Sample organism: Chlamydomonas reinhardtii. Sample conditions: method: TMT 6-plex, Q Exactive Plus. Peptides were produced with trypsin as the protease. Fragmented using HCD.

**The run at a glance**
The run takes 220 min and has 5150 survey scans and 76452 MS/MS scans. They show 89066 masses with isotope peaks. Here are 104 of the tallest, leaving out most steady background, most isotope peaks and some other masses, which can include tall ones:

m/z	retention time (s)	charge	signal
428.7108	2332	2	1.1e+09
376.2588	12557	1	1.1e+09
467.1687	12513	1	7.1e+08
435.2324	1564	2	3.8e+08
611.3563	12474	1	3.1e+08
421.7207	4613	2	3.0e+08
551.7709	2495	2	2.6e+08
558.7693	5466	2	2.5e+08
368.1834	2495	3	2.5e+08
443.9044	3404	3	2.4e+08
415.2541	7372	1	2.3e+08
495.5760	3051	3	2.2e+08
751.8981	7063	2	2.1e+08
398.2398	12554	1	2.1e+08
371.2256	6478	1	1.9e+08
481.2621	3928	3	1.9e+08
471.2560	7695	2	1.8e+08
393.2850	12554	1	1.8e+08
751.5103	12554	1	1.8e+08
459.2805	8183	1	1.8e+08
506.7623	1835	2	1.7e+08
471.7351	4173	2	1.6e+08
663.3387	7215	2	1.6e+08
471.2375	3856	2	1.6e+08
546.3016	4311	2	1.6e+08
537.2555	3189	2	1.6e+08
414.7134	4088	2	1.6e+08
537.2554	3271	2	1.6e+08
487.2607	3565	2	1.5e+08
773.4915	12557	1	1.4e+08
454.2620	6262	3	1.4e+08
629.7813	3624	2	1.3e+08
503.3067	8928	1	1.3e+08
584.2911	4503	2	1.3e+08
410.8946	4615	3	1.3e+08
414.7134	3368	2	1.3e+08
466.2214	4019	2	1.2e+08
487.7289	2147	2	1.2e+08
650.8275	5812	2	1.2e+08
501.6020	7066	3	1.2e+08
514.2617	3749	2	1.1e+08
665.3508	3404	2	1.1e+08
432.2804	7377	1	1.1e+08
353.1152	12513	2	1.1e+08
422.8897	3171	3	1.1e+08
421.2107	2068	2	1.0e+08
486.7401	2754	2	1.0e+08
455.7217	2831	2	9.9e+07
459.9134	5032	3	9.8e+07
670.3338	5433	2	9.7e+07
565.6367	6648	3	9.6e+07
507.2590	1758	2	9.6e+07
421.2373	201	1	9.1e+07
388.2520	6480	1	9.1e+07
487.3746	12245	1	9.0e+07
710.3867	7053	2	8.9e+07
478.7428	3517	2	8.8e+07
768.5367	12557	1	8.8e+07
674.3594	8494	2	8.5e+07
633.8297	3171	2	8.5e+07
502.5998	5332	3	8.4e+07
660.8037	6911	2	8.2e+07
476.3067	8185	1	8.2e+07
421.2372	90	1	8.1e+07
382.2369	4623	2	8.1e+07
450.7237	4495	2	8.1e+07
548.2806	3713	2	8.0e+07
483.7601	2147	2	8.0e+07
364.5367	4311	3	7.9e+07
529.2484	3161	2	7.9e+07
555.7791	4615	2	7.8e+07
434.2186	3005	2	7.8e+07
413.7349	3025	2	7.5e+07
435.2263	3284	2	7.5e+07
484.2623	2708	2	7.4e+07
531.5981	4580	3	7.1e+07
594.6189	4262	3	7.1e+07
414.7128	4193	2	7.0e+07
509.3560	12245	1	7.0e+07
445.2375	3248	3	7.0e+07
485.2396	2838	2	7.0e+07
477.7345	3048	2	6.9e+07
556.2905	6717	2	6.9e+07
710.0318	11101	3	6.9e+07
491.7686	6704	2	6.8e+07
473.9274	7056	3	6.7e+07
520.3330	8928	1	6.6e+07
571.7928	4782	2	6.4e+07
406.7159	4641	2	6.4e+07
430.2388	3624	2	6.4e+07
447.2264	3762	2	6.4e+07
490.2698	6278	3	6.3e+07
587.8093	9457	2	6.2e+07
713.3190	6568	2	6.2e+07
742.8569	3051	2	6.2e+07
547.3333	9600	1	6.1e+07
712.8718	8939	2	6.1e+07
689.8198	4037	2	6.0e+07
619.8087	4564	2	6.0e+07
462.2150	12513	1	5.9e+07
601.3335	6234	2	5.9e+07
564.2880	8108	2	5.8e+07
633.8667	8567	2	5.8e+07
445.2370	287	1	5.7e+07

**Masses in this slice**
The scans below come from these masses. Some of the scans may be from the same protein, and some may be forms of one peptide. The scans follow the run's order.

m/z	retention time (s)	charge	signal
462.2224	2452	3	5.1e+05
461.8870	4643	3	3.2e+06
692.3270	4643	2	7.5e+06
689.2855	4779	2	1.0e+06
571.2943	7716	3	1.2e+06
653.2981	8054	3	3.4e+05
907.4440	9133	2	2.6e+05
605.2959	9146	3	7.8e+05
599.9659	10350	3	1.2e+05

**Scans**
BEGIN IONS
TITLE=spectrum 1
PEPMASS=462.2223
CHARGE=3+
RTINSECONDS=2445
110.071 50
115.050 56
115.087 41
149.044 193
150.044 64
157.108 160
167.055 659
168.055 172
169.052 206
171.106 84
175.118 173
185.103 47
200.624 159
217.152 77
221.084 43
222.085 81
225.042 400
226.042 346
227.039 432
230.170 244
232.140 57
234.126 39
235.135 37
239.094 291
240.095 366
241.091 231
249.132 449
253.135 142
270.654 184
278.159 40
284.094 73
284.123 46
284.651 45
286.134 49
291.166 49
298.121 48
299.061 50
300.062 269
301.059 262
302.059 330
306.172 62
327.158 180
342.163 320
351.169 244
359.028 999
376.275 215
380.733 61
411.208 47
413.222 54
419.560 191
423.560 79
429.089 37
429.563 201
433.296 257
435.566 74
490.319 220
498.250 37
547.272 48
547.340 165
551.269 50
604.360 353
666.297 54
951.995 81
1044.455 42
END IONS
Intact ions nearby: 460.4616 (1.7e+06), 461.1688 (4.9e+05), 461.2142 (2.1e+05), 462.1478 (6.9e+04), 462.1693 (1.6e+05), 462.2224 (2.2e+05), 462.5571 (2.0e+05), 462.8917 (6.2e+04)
Potential peptides: unidentified

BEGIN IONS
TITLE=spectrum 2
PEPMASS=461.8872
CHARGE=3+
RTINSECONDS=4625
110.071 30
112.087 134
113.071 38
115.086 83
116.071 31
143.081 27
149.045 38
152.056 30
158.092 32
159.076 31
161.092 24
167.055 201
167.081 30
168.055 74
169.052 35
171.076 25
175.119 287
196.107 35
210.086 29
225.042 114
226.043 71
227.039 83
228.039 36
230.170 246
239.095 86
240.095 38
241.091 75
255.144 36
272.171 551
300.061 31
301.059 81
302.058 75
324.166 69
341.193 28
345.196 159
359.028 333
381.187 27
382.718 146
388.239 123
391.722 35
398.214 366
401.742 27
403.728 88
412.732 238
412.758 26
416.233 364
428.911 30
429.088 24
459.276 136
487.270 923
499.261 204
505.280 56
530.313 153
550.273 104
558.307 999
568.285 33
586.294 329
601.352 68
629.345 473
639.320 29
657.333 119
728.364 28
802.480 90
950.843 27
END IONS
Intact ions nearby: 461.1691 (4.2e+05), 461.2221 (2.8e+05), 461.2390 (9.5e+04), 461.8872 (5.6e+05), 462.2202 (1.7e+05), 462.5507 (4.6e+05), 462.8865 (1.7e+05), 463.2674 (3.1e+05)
Potential peptides: {"(tmt)-DAAAAASTGS(ph)PR": 0.99}
Source protein: EF-hand domain-containing protein (CHLRE_09g401550v5, A0A2K3DCR9)
Peak labels: R-NH3 immonium at 112.087; AA-CO internal at 115.086; AA internal at 143.081; y_1-NH3 at 158.092; AS internal at 159.076; y_1 at 175.119; tag ion at 230.170; y_2-NH3 at 255.144; y_2 at 272.171; y_3-H3PO4 at 341.193; b_1 at 345.196; a_2 at 388.239; y_4-H3PO4 at 398.214; b_2 at 416.233; a_3 at 459.276; b_3 at 487.270; y_5-H3PO4 at 499.261; a_4 at 530.313; b_4 at 558.307; y_6-H3PO4 at 586.294; a_5 at 601.352; b_5 at 629.345; y_7-H3PO4 at 657.333; y_8-H3PO4 at 728.364

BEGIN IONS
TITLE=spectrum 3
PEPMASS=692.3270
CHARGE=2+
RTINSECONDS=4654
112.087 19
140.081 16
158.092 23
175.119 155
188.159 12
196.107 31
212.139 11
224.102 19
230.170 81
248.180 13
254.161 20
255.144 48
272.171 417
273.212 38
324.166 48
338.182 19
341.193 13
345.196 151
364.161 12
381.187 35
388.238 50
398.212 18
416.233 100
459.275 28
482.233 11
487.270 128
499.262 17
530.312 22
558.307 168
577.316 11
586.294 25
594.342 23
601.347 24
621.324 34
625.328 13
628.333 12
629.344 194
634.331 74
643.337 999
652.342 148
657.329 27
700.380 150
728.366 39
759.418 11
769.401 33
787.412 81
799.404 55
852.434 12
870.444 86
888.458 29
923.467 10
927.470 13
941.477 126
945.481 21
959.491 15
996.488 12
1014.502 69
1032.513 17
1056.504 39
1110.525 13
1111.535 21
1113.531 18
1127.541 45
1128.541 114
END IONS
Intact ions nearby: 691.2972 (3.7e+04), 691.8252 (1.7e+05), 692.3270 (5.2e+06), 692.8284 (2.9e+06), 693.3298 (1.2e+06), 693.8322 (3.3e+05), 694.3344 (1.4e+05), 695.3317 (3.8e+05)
Same neutral mass as scan 2, at another charge and at about the same time. Recurring here: that scan's b_1, b_2, b_3, b_4, b_5, y_1 and y_2.
Potential peptides: {"(tmt)-DAAAAASTGS(ph)PR": 0.99}
Source protein: EF-hand domain-containing protein (CHLRE_09g401550v5, A0A2K3DCR9)
Peak labels: R-NH3 immonium at 112.087; y_1-NH3 at 158.092; y_1 at 175.119; tag ion at 230.170; y_2-H2O at 254.161; y_2-NH3 at 255.144; y_2 at 272.171; y_3-H3PO4 at 341.193; b_1 at 345.196; a_2 at 388.238; y_4-H3PO4 at 398.212; b_2 at 416.233; a_3 at 459.275; b_3 at 487.270; y_5-H3PO4 at 499.262; a_4 at 530.312; b_4 at 558.307; y_6-H3PO4 at 586.294; a_5 at 601.347; b_5 at 629.344; prec-H3PO4(2+) at 643.337; y_7-H3PO4 at 657.329; b_6 at 700.380; y_8-H3PO4 at 728.366; a_7 at 759.418; b_7-H2O at 769.401; b_7 at 787.412; y_9-H3PO4 at 799.404; b_8-H2O at 870.444; b_8 at 888.458; b_9-H2O at 927.470; y_11-H3PO4 at 941.477; b_9 at 945.481; b_10-H3PO4 at 1014.502

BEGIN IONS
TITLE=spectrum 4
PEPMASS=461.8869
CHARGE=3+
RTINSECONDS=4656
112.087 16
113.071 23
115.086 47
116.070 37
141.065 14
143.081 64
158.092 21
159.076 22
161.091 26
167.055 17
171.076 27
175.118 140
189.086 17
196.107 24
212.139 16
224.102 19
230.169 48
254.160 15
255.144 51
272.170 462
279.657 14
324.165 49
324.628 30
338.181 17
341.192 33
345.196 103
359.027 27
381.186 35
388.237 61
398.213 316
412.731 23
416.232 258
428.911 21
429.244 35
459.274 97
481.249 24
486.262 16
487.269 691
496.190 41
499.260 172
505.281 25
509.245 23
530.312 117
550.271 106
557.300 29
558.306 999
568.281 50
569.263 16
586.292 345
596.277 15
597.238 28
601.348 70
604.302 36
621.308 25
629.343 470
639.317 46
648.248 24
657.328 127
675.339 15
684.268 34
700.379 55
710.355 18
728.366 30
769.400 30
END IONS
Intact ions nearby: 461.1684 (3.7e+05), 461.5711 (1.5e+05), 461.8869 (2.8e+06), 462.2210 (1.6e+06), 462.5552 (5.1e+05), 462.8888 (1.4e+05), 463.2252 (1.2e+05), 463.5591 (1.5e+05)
Same neutral mass as scan 3, at another charge and at about the same time. Recurring here: scan 3's b_1, b_2, b_3, b_4, b_5, b_6, y_1 and y_2.
Potential peptides: {"(tmt)-DAAAAASTGS(ph)PR": 0.99}
Source protein: EF-hand domain-containing protein (CHLRE_09g401550v5, A0A2K3DCR9)
Peak labels: R-NH3 immonium at 112.087; AA-CO internal at 115.086; AS-H2O internal at 141.065; AA internal at 143.081; y_1-NH3 at 158.092; AS internal at 159.076; ST-CO internal at 161.091; ST-H2O internal at 171.076; y_1 at 175.118; ST internal at 189.086; tag ion at 230.169; y_2-H2O at 254.160; y_2-NH3 at 255.144; y_2 at 272.170; y_3-H3PO4 at 341.192; b_1 at 345.196; a_2 at 388.237; y_4-H3PO4 at 398.213; b_2 at 416.232; a_3 at 459.274; b_3 at 487.269; y_4 at 496.190; y_5-H3PO4 at 499.260; a_4 at 530.312; b_4 at 558.306; y_6-H3PO4 at 586.292; y_5 at 597.238; a_5 at 601.348; b_5 at 629.343; y_7-H3PO4 at 657.328; y_6 at 684.268; b_6 at 700.379; y_8-H3PO4 at 728.366; b_7-H2O at 769.400

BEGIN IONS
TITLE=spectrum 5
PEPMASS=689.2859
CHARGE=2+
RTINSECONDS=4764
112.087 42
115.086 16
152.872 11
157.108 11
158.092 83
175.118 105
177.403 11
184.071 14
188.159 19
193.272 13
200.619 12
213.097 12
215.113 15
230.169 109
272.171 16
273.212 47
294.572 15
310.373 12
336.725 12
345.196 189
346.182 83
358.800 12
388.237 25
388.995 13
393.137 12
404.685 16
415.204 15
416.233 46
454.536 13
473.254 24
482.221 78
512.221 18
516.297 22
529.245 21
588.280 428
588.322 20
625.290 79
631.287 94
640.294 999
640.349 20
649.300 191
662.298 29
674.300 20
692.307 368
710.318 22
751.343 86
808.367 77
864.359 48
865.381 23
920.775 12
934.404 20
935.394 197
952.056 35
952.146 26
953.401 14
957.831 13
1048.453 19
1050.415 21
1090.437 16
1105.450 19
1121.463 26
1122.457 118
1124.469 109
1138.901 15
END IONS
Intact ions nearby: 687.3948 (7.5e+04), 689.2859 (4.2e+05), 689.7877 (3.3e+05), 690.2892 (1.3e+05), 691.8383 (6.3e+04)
Potential peptides: {"(tmt)-DAGDYGGS(ph)GGGR": 0.99}
Source protein: EF-hand domain-containing protein (CHLRE_09g401550v5, A0A2K3DCR9)
Peak labels: R-NH3 immonium at 112.087; y_1-H2O at 157.108; y_1-NH3 at 158.092; y_1 at 175.118; y_2-NH3 at 215.113; tag ion at 230.169; b_1 at 345.196; y_4 at 346.182; a_2 at 388.237; GDYG internal at 393.137; y_5-H3PO4 at 415.204; b_2 at 416.233; b_3 at 473.254; y_7-H3PO4 at 529.245; b_4 at 588.280; prec-H3PO4(2+) at 640.294; y_8-H3PO4 at 692.307; b_5 at 751.343; b_6 at 808.367; y_10-H3PO4 at 864.359; b_7 at 865.381; b_8-H3PO4 at 934.404; y_11-H3PO4 at 935.394; b_10-H3PO4 at 1048.453

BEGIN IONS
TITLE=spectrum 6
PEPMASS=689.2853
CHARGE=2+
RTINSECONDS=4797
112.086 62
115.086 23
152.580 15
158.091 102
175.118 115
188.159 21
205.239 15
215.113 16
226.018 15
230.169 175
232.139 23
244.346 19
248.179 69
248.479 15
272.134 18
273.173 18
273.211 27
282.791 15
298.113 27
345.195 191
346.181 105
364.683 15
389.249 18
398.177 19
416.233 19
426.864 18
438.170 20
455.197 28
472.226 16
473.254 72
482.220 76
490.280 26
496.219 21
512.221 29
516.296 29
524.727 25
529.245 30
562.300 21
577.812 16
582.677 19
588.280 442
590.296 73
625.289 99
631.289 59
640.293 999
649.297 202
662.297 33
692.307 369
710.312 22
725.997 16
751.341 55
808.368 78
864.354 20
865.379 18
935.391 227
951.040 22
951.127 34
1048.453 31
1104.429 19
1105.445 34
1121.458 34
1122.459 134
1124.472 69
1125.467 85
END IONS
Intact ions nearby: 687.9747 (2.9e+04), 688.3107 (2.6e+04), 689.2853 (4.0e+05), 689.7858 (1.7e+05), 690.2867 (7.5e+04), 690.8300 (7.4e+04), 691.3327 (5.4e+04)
Same precursor as scan 5. The peaks in common include scan 5's b_2, b_3, b_4, b_5, b_6, b_7, y_1 and y_4.
Potential peptides: {"(tmt)-DAGDYGGS(ph)GGGR": 0.99}
Source protein: EF-hand domain-containing protein (CHLRE_09g401550v5, A0A2K3DCR9)
Peak labels: R-NH3 immonium at 112.086; y_1-NH3 at 158.091; y_1 at 175.118; y_2-NH3 at 215.113; tag ion at 230.169; y_2 at 232.139; y_3-NH3 at 272.134; b_1 at 345.195; y_4 at 346.181; b_2 at 416.233; y_6-H3PO4 at 472.226; b_3 at 473.254; y_7-H3PO4 at 529.245; b_4 at 588.280; prec-H3PO4(2+) at 640.293; y_8-H3PO4 at 692.307; b_5 at 751.341; b_6 at 808.368; y_10-H3PO4 at 864.354; b_7 at 865.379; y_11-H3PO4 at 935.391; b_10-H3PO4 at 1048.453

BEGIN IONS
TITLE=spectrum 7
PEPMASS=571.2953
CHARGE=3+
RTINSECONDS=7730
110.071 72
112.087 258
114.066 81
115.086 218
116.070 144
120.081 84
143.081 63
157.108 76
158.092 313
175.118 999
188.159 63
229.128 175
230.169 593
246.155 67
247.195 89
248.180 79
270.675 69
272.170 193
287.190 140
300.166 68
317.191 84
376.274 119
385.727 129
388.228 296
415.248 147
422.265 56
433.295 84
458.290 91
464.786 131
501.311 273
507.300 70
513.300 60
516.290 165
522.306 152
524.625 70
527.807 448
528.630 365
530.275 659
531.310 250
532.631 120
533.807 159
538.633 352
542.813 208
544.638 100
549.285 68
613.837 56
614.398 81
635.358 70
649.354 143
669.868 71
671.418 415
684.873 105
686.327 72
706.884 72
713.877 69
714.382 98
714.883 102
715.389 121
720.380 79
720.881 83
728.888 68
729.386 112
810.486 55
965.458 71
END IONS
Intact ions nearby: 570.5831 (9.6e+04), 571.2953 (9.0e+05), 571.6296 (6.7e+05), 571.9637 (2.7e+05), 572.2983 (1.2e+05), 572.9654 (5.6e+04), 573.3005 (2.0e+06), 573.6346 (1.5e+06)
Potential peptides: {"(tmt)-GQDSS(ph)TRGLLAAAR": 0.75, "(tmt)-GQDS(ph)STRGLLAAAR": 0.20}
Source protein: EF-hand domain-containing protein (CHLRE_09g401550v5, A0A2K3DCR9)
Peak labels for the leading candidate: R-NH3 immonium at 112.087; AA-CO internal at 115.086; AA internal at 143.081; y_1-H2O at 157.108; y_1-NH3 at 158.092; y_1 at 175.118; y_2-NH3 at 229.128; tag ion at 230.169; y_2 at 246.155; b_1 at 287.190; y_3-NH3 at 300.166; y_3 at 317.191; y_4 at 388.228; b_2 at 415.248; y_9(2+) at 464.786; y_5 at 501.311; b_3 at 530.275; prec-H3PO4(3+) at 538.633; y_11-H3PO4(2+) at 542.813; b_10-H3PO4(2+) at 613.837; y_6 at 614.398; b_11-H3PO4(2+) at 649.354; y_7 at 671.418; b_12-H3PO4(2+) at 684.873; b_5-H3PO4 at 686.327; y_8-NH3 at 810.486

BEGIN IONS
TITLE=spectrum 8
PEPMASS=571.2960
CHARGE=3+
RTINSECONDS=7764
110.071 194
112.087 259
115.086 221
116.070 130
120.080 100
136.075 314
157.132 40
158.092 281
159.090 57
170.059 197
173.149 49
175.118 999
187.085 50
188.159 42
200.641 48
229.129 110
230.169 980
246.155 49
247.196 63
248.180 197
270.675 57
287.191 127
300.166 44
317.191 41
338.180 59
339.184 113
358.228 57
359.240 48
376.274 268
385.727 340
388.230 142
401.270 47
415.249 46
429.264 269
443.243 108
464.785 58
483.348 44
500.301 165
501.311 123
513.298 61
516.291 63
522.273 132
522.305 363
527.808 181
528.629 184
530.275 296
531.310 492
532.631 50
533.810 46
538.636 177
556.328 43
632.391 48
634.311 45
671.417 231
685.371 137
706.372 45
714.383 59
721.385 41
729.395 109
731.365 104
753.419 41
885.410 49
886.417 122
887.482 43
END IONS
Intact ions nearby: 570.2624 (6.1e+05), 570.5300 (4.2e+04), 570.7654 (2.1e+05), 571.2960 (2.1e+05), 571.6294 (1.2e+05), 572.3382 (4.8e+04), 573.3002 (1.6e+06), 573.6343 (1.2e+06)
Potential peptides: {"(tmt)-GQDSS(ph)TRGLLAAAR": 0.55, "(tmt)-GQDS(ph)STRGLLAAAR": 0.40}
Source protein: EF-hand domain-containing protein (CHLRE_09g401550v5, A0A2K3DCR9)
Peak labels for the leading candidate: R-NH3 immonium at 112.087; y_1-NH3 at 158.092; y_1 at 175.118; y_2-NH3 at 229.129; tag ion at 230.169; y_2 at 246.155; b_1 at 287.191; y_3-NH3 at 300.166; y_3 at 317.191; y_4 at 388.230; b_2 at 415.249; y_9(2+) at 464.785; y_5 at 501.311; b_3 at 530.275; prec-H3PO4(3+) at 538.636; y_7 at 671.417

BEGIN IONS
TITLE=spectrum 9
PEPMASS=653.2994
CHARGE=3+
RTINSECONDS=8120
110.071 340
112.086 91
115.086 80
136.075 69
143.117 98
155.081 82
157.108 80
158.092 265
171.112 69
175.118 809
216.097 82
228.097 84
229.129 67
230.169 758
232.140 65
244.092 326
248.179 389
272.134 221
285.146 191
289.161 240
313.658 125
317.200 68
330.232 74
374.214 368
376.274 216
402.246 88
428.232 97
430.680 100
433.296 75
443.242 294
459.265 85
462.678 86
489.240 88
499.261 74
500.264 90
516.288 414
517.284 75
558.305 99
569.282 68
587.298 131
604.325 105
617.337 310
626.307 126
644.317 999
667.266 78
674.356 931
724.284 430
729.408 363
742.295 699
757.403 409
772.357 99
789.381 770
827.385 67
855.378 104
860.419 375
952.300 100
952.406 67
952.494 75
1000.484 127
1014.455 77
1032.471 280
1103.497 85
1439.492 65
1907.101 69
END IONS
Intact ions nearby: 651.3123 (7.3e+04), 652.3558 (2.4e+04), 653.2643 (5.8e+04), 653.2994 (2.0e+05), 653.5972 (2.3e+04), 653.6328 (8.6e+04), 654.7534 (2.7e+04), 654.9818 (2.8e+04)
Potential peptides: {"(tmt)-SGS(ph)GSGLAGDAN(deam)GTGGLGGR": 0.90}
Source protein: EF-hand domain-containing protein (CHLRE_09g401550v5, A0A2K3DCR9)
Peak labels: R-NH3 immonium at 112.086; GL-CO internal at 143.117; y_1-H2O at 157.108; y_1-NH3 at 158.092; GL internal at 171.112; y_1 at 175.118; GTG internal at 216.097; tag ion at 230.169; y_2 at 232.140; AGD internal at 244.092; y_3-NH3 at 272.134; y_3 at 289.161; b_1 at 317.200; y_4 at 402.246; b_3-H3PO4 at 443.242; y_5 at 459.265; y_6-NH3 at 499.261; b_4-H3PO4 at 500.264; y_6 at 516.288; b_5-H3PO4 at 587.298; y_7 at 617.337; b_6-H3PO4 at 644.317; b_5-H2O at 667.266; y_8 at 674.356; b_6-H2O at 724.284; b_6 at 742.295; b_7-H3PO4 at 757.403; y_9-NH3 at 772.357; y_9 at 789.381; a_7 at 827.385; b_7 at 855.378; y_10 at 860.419; b_10-H3PO4 at 1000.484; y_12-H2O at 1014.455; y_12 at 1032.471; y_13 at 1103.497

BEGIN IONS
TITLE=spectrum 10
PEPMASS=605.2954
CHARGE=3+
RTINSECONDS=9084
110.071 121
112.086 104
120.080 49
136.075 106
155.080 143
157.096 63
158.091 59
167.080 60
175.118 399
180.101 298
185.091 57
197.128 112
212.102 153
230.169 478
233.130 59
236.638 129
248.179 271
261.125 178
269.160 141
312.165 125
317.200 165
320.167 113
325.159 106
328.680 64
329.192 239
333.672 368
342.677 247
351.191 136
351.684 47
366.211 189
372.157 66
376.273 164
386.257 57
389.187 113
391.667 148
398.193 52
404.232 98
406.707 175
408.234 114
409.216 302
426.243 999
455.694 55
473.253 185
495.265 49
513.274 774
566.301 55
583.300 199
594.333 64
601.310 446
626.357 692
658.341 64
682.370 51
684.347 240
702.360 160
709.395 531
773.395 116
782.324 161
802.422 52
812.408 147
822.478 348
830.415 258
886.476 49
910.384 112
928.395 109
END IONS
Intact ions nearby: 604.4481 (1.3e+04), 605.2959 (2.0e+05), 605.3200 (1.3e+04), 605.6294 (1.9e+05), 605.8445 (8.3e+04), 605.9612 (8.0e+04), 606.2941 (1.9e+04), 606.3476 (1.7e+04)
Potential peptides: {"(tmt)-SSS(ph)QTQLM(ox)LSPPGR": 0.95}
Source protein: EF-hand domain-containing protein (CHLRE_09g401550v5, A0A2K3DCR9)
Peak labels: R-NH3 immonium at 112.086; PG internal at 155.080; SP-CO internal at 157.096; y_1-NH3 at 158.091; SP-H2O internal at 167.080; y_1 at 175.118; SP internal at 185.091; tag ion at 230.169; LM(ox)-CO internal at 233.130; LM(ox) internal at 261.125; y_3-NH3 at 312.165; b_1 at 317.200; y_3 at 329.192; b_2 at 404.232; y_4-H2O at 408.234; y_4-NH3 at 409.216; y_4 at 426.243; b_3-H3PO4 at 473.253; y_5-H2O at 495.265; y_5 at 513.274; b_4-H3PO4 at 601.310; y_6 at 626.357; b_5-H3PO4 at 702.360; y_7-CH4SO at 709.395; y_7 at 773.395; b_5-H2O at 782.324; y_8-CH4SO at 822.478; b_6-H3PO4 at 830.415; y_8 at 886.476; b_6-H2O at 910.384; b_6 at 928.395

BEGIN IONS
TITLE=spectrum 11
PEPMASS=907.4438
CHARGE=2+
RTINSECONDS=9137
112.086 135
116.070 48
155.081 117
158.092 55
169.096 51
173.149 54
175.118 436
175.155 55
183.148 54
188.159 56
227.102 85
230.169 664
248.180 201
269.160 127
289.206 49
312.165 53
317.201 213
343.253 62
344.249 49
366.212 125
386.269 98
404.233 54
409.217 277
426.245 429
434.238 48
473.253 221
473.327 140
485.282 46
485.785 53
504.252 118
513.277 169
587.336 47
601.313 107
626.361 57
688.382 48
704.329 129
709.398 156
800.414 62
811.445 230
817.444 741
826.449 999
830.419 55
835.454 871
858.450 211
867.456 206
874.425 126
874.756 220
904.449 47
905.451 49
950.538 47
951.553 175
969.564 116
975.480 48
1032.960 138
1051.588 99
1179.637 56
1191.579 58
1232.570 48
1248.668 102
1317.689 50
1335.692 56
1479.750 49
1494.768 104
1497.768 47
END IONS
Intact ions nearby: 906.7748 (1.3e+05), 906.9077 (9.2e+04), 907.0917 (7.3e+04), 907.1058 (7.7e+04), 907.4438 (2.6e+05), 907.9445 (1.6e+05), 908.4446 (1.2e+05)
The same neutral mass as scan 10, in a different charge state. The peaks in common include scan 10's b_1, b_2, y_1, y_4, y_5 and y_6.
Potential peptides: {"(tmt)-SSS(ph)QTQLM(ox)LSPPGR": 0.75, "(tmt)-SSSQT(ph)QLM(ox)LSPPGR": 0.20}
Source protein: EF-hand domain-containing protein (CHLRE_09g401550v5, A0A2K3DCR9)
Peak labels for the leading candidate: R-NH3 immonium at 112.086; y_1-NH3 at 158.092; y_1 at 175.118; tag ion at 230.169; a_1 at 289.206; y_3-NH3 at 312.165; b_1 at 317.201; b_2 at 404.233; y_4-NH3 at 409.217; y_4 at 426.245; b_3-H3PO4 at 473.253; y_5 at 513.277; b_4-H3PO4 at 601.313; y_6 at 626.361; y_7-CH4SO at 709.398; b_6-H3PO4 at 830.419; prec-H3PO4(2+) at 858.450; y_9-CH4SO at 950.538; y_10-CH4SO at 1051.588; y_11-CH4SO at 1179.637

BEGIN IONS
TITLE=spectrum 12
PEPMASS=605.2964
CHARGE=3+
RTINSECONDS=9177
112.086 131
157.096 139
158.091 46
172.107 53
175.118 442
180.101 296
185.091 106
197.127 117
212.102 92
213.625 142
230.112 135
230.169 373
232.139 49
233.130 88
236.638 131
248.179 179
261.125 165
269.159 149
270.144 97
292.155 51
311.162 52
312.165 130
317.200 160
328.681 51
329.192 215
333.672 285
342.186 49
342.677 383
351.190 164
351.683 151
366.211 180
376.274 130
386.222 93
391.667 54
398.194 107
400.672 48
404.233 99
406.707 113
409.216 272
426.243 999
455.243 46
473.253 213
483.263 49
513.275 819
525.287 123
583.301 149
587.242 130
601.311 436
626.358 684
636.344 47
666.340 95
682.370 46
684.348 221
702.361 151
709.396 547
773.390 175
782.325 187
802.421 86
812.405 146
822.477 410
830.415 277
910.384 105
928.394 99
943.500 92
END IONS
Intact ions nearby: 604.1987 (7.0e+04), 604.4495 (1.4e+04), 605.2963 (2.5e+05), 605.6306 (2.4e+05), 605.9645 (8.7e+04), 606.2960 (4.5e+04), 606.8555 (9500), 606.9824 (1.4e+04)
Same precursor as scan 10, but 2 min later. The peaks in common include that scan's b_2, b_6, y_1, y_3, y_4, y_5, y_6 and y_7.
Potential peptides: {"(tmt)-SSS(ph)QTQLM(ox)LSPPGR": 0.95}
Source protein: EF-hand domain-containing protein (CHLRE_09g401550v5, A0A2K3DCR9)
Peak labels: R-NH3 immonium at 112.086; SP-CO internal at 157.096; y_1-NH3 at 158.091; y_1 at 175.118; SP internal at 185.091; QT-H2O internal at 212.102; y_4(2+) at 213.625; QT internal at 230.112; tag ion at 230.169; y_2 at 232.139; LM(ox)-CO internal at 233.130; LM(ox) internal at 261.125; y_3-NH3 at 312.165; b_1 at 317.200; y_3 at 329.192; b_2-H2O at 386.222; b_2 at 404.233; y_4-NH3 at 409.216; y_4 at 426.243; b_3-H3PO4 at 473.253; y_5 at 513.275; b_4-H3PO4 at 601.311; y_6 at 626.358; b_5-H3PO4 at 702.361; y_7-CH4SO at 709.396; y_7 at 773.390; b_5-H2O at 782.325; y_8-CH4SO at 822.477; b_6-H3PO4 at 830.415; b_6-H2O at 910.384; b_6 at 928.394; b_7-H3PO4 at 943.500

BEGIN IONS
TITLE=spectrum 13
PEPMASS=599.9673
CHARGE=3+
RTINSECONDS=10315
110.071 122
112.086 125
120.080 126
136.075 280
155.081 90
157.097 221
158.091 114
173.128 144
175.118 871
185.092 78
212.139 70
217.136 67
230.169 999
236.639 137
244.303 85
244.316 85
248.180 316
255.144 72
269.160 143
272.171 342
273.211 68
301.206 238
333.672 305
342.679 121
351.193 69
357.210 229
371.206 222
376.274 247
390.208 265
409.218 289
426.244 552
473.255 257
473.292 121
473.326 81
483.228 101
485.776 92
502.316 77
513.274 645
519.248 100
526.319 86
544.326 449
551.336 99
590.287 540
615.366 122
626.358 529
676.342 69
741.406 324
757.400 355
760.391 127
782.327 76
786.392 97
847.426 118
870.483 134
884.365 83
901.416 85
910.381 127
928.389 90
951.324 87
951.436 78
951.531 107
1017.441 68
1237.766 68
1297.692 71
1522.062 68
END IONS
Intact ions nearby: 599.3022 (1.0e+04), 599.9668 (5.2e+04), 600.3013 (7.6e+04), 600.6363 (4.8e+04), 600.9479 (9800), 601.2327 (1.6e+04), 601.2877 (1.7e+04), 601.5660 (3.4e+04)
Potential peptides: {"(tmt)-SSS(ph)QTQLMLSPPGR": 0.35, "(tmt)-SS(ph)SQTQLMLSPPGR": 0.35, "(tmt)-S(ph)SSQTQLMLSPPGR": 0.15}
Source protein: EF-hand domain-containing protein (CHLRE_09g401550v5, A0A2K3DCR9)
Peak labels for the leading candidate: R-NH3 immonium at 112.086; y_1-NH3 at 158.091; y_1 at 175.118; tag ion at 230.169; y_4-NH3 at 409.218; y_4 at 426.244; b_3-H3PO4 at 473.255; y_5 at 513.274; y_6 at 626.358; y_7 at 757.400; b_5-H2O at 782.327; y_8 at 870.483; b_6-H2O at 910.381; b_6 at 928.389

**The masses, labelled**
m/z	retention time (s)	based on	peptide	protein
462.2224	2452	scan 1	unknown	-
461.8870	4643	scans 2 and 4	(tmt)-DAAAAASTGS(ph)PR	EF-hand domain-containing protein (A0A2K3DCR9)
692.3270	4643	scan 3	(tmt)-DAAAAASTGS(ph)PR	EF-hand domain-containing protein (A0A2K3DCR9)
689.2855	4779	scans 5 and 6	(tmt)-DAGDYGGS(ph)GGGR	EF-hand domain-containing protein (A0A2K3DCR9)
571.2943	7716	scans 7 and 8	(tmt)-GQDSS(ph)TRGLLAAAR (site uncertain)	EF-hand domain-containing protein (A0A2K3DCR9)
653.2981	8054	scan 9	(tmt)-SGS(ph)GSGLAGDAN(deam)GTGGLGGR	EF-hand domain-containing protein (A0A2K3DCR9)
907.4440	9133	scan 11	(tmt)-SSS(ph)QTQLM(ox)LSPPGR (site uncertain)	EF-hand domain-containing protein (A0A2K3DCR9)
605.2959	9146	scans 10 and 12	(tmt)-SSS(ph)QTQLM(ox)LSPPGR	EF-hand domain-containing protein (A0A2K3DCR9)
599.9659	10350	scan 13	(tmt)-SSS(ph)QTQLMLSPPGR (site uncertain)	EF-hand domain-containing protein (A0A2K3DCR9)

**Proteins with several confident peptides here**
- Scans 2, 3, 4, 5, 6, 7, 8, 9, 10, 11, 12 and 13: 5 peptides of EF-hand domain-containing protein (CHLRE_09g401550v5, A0A2K3DCR9). These scans cover residues 147-158, 166-179 and 700-745 of its 863 residues.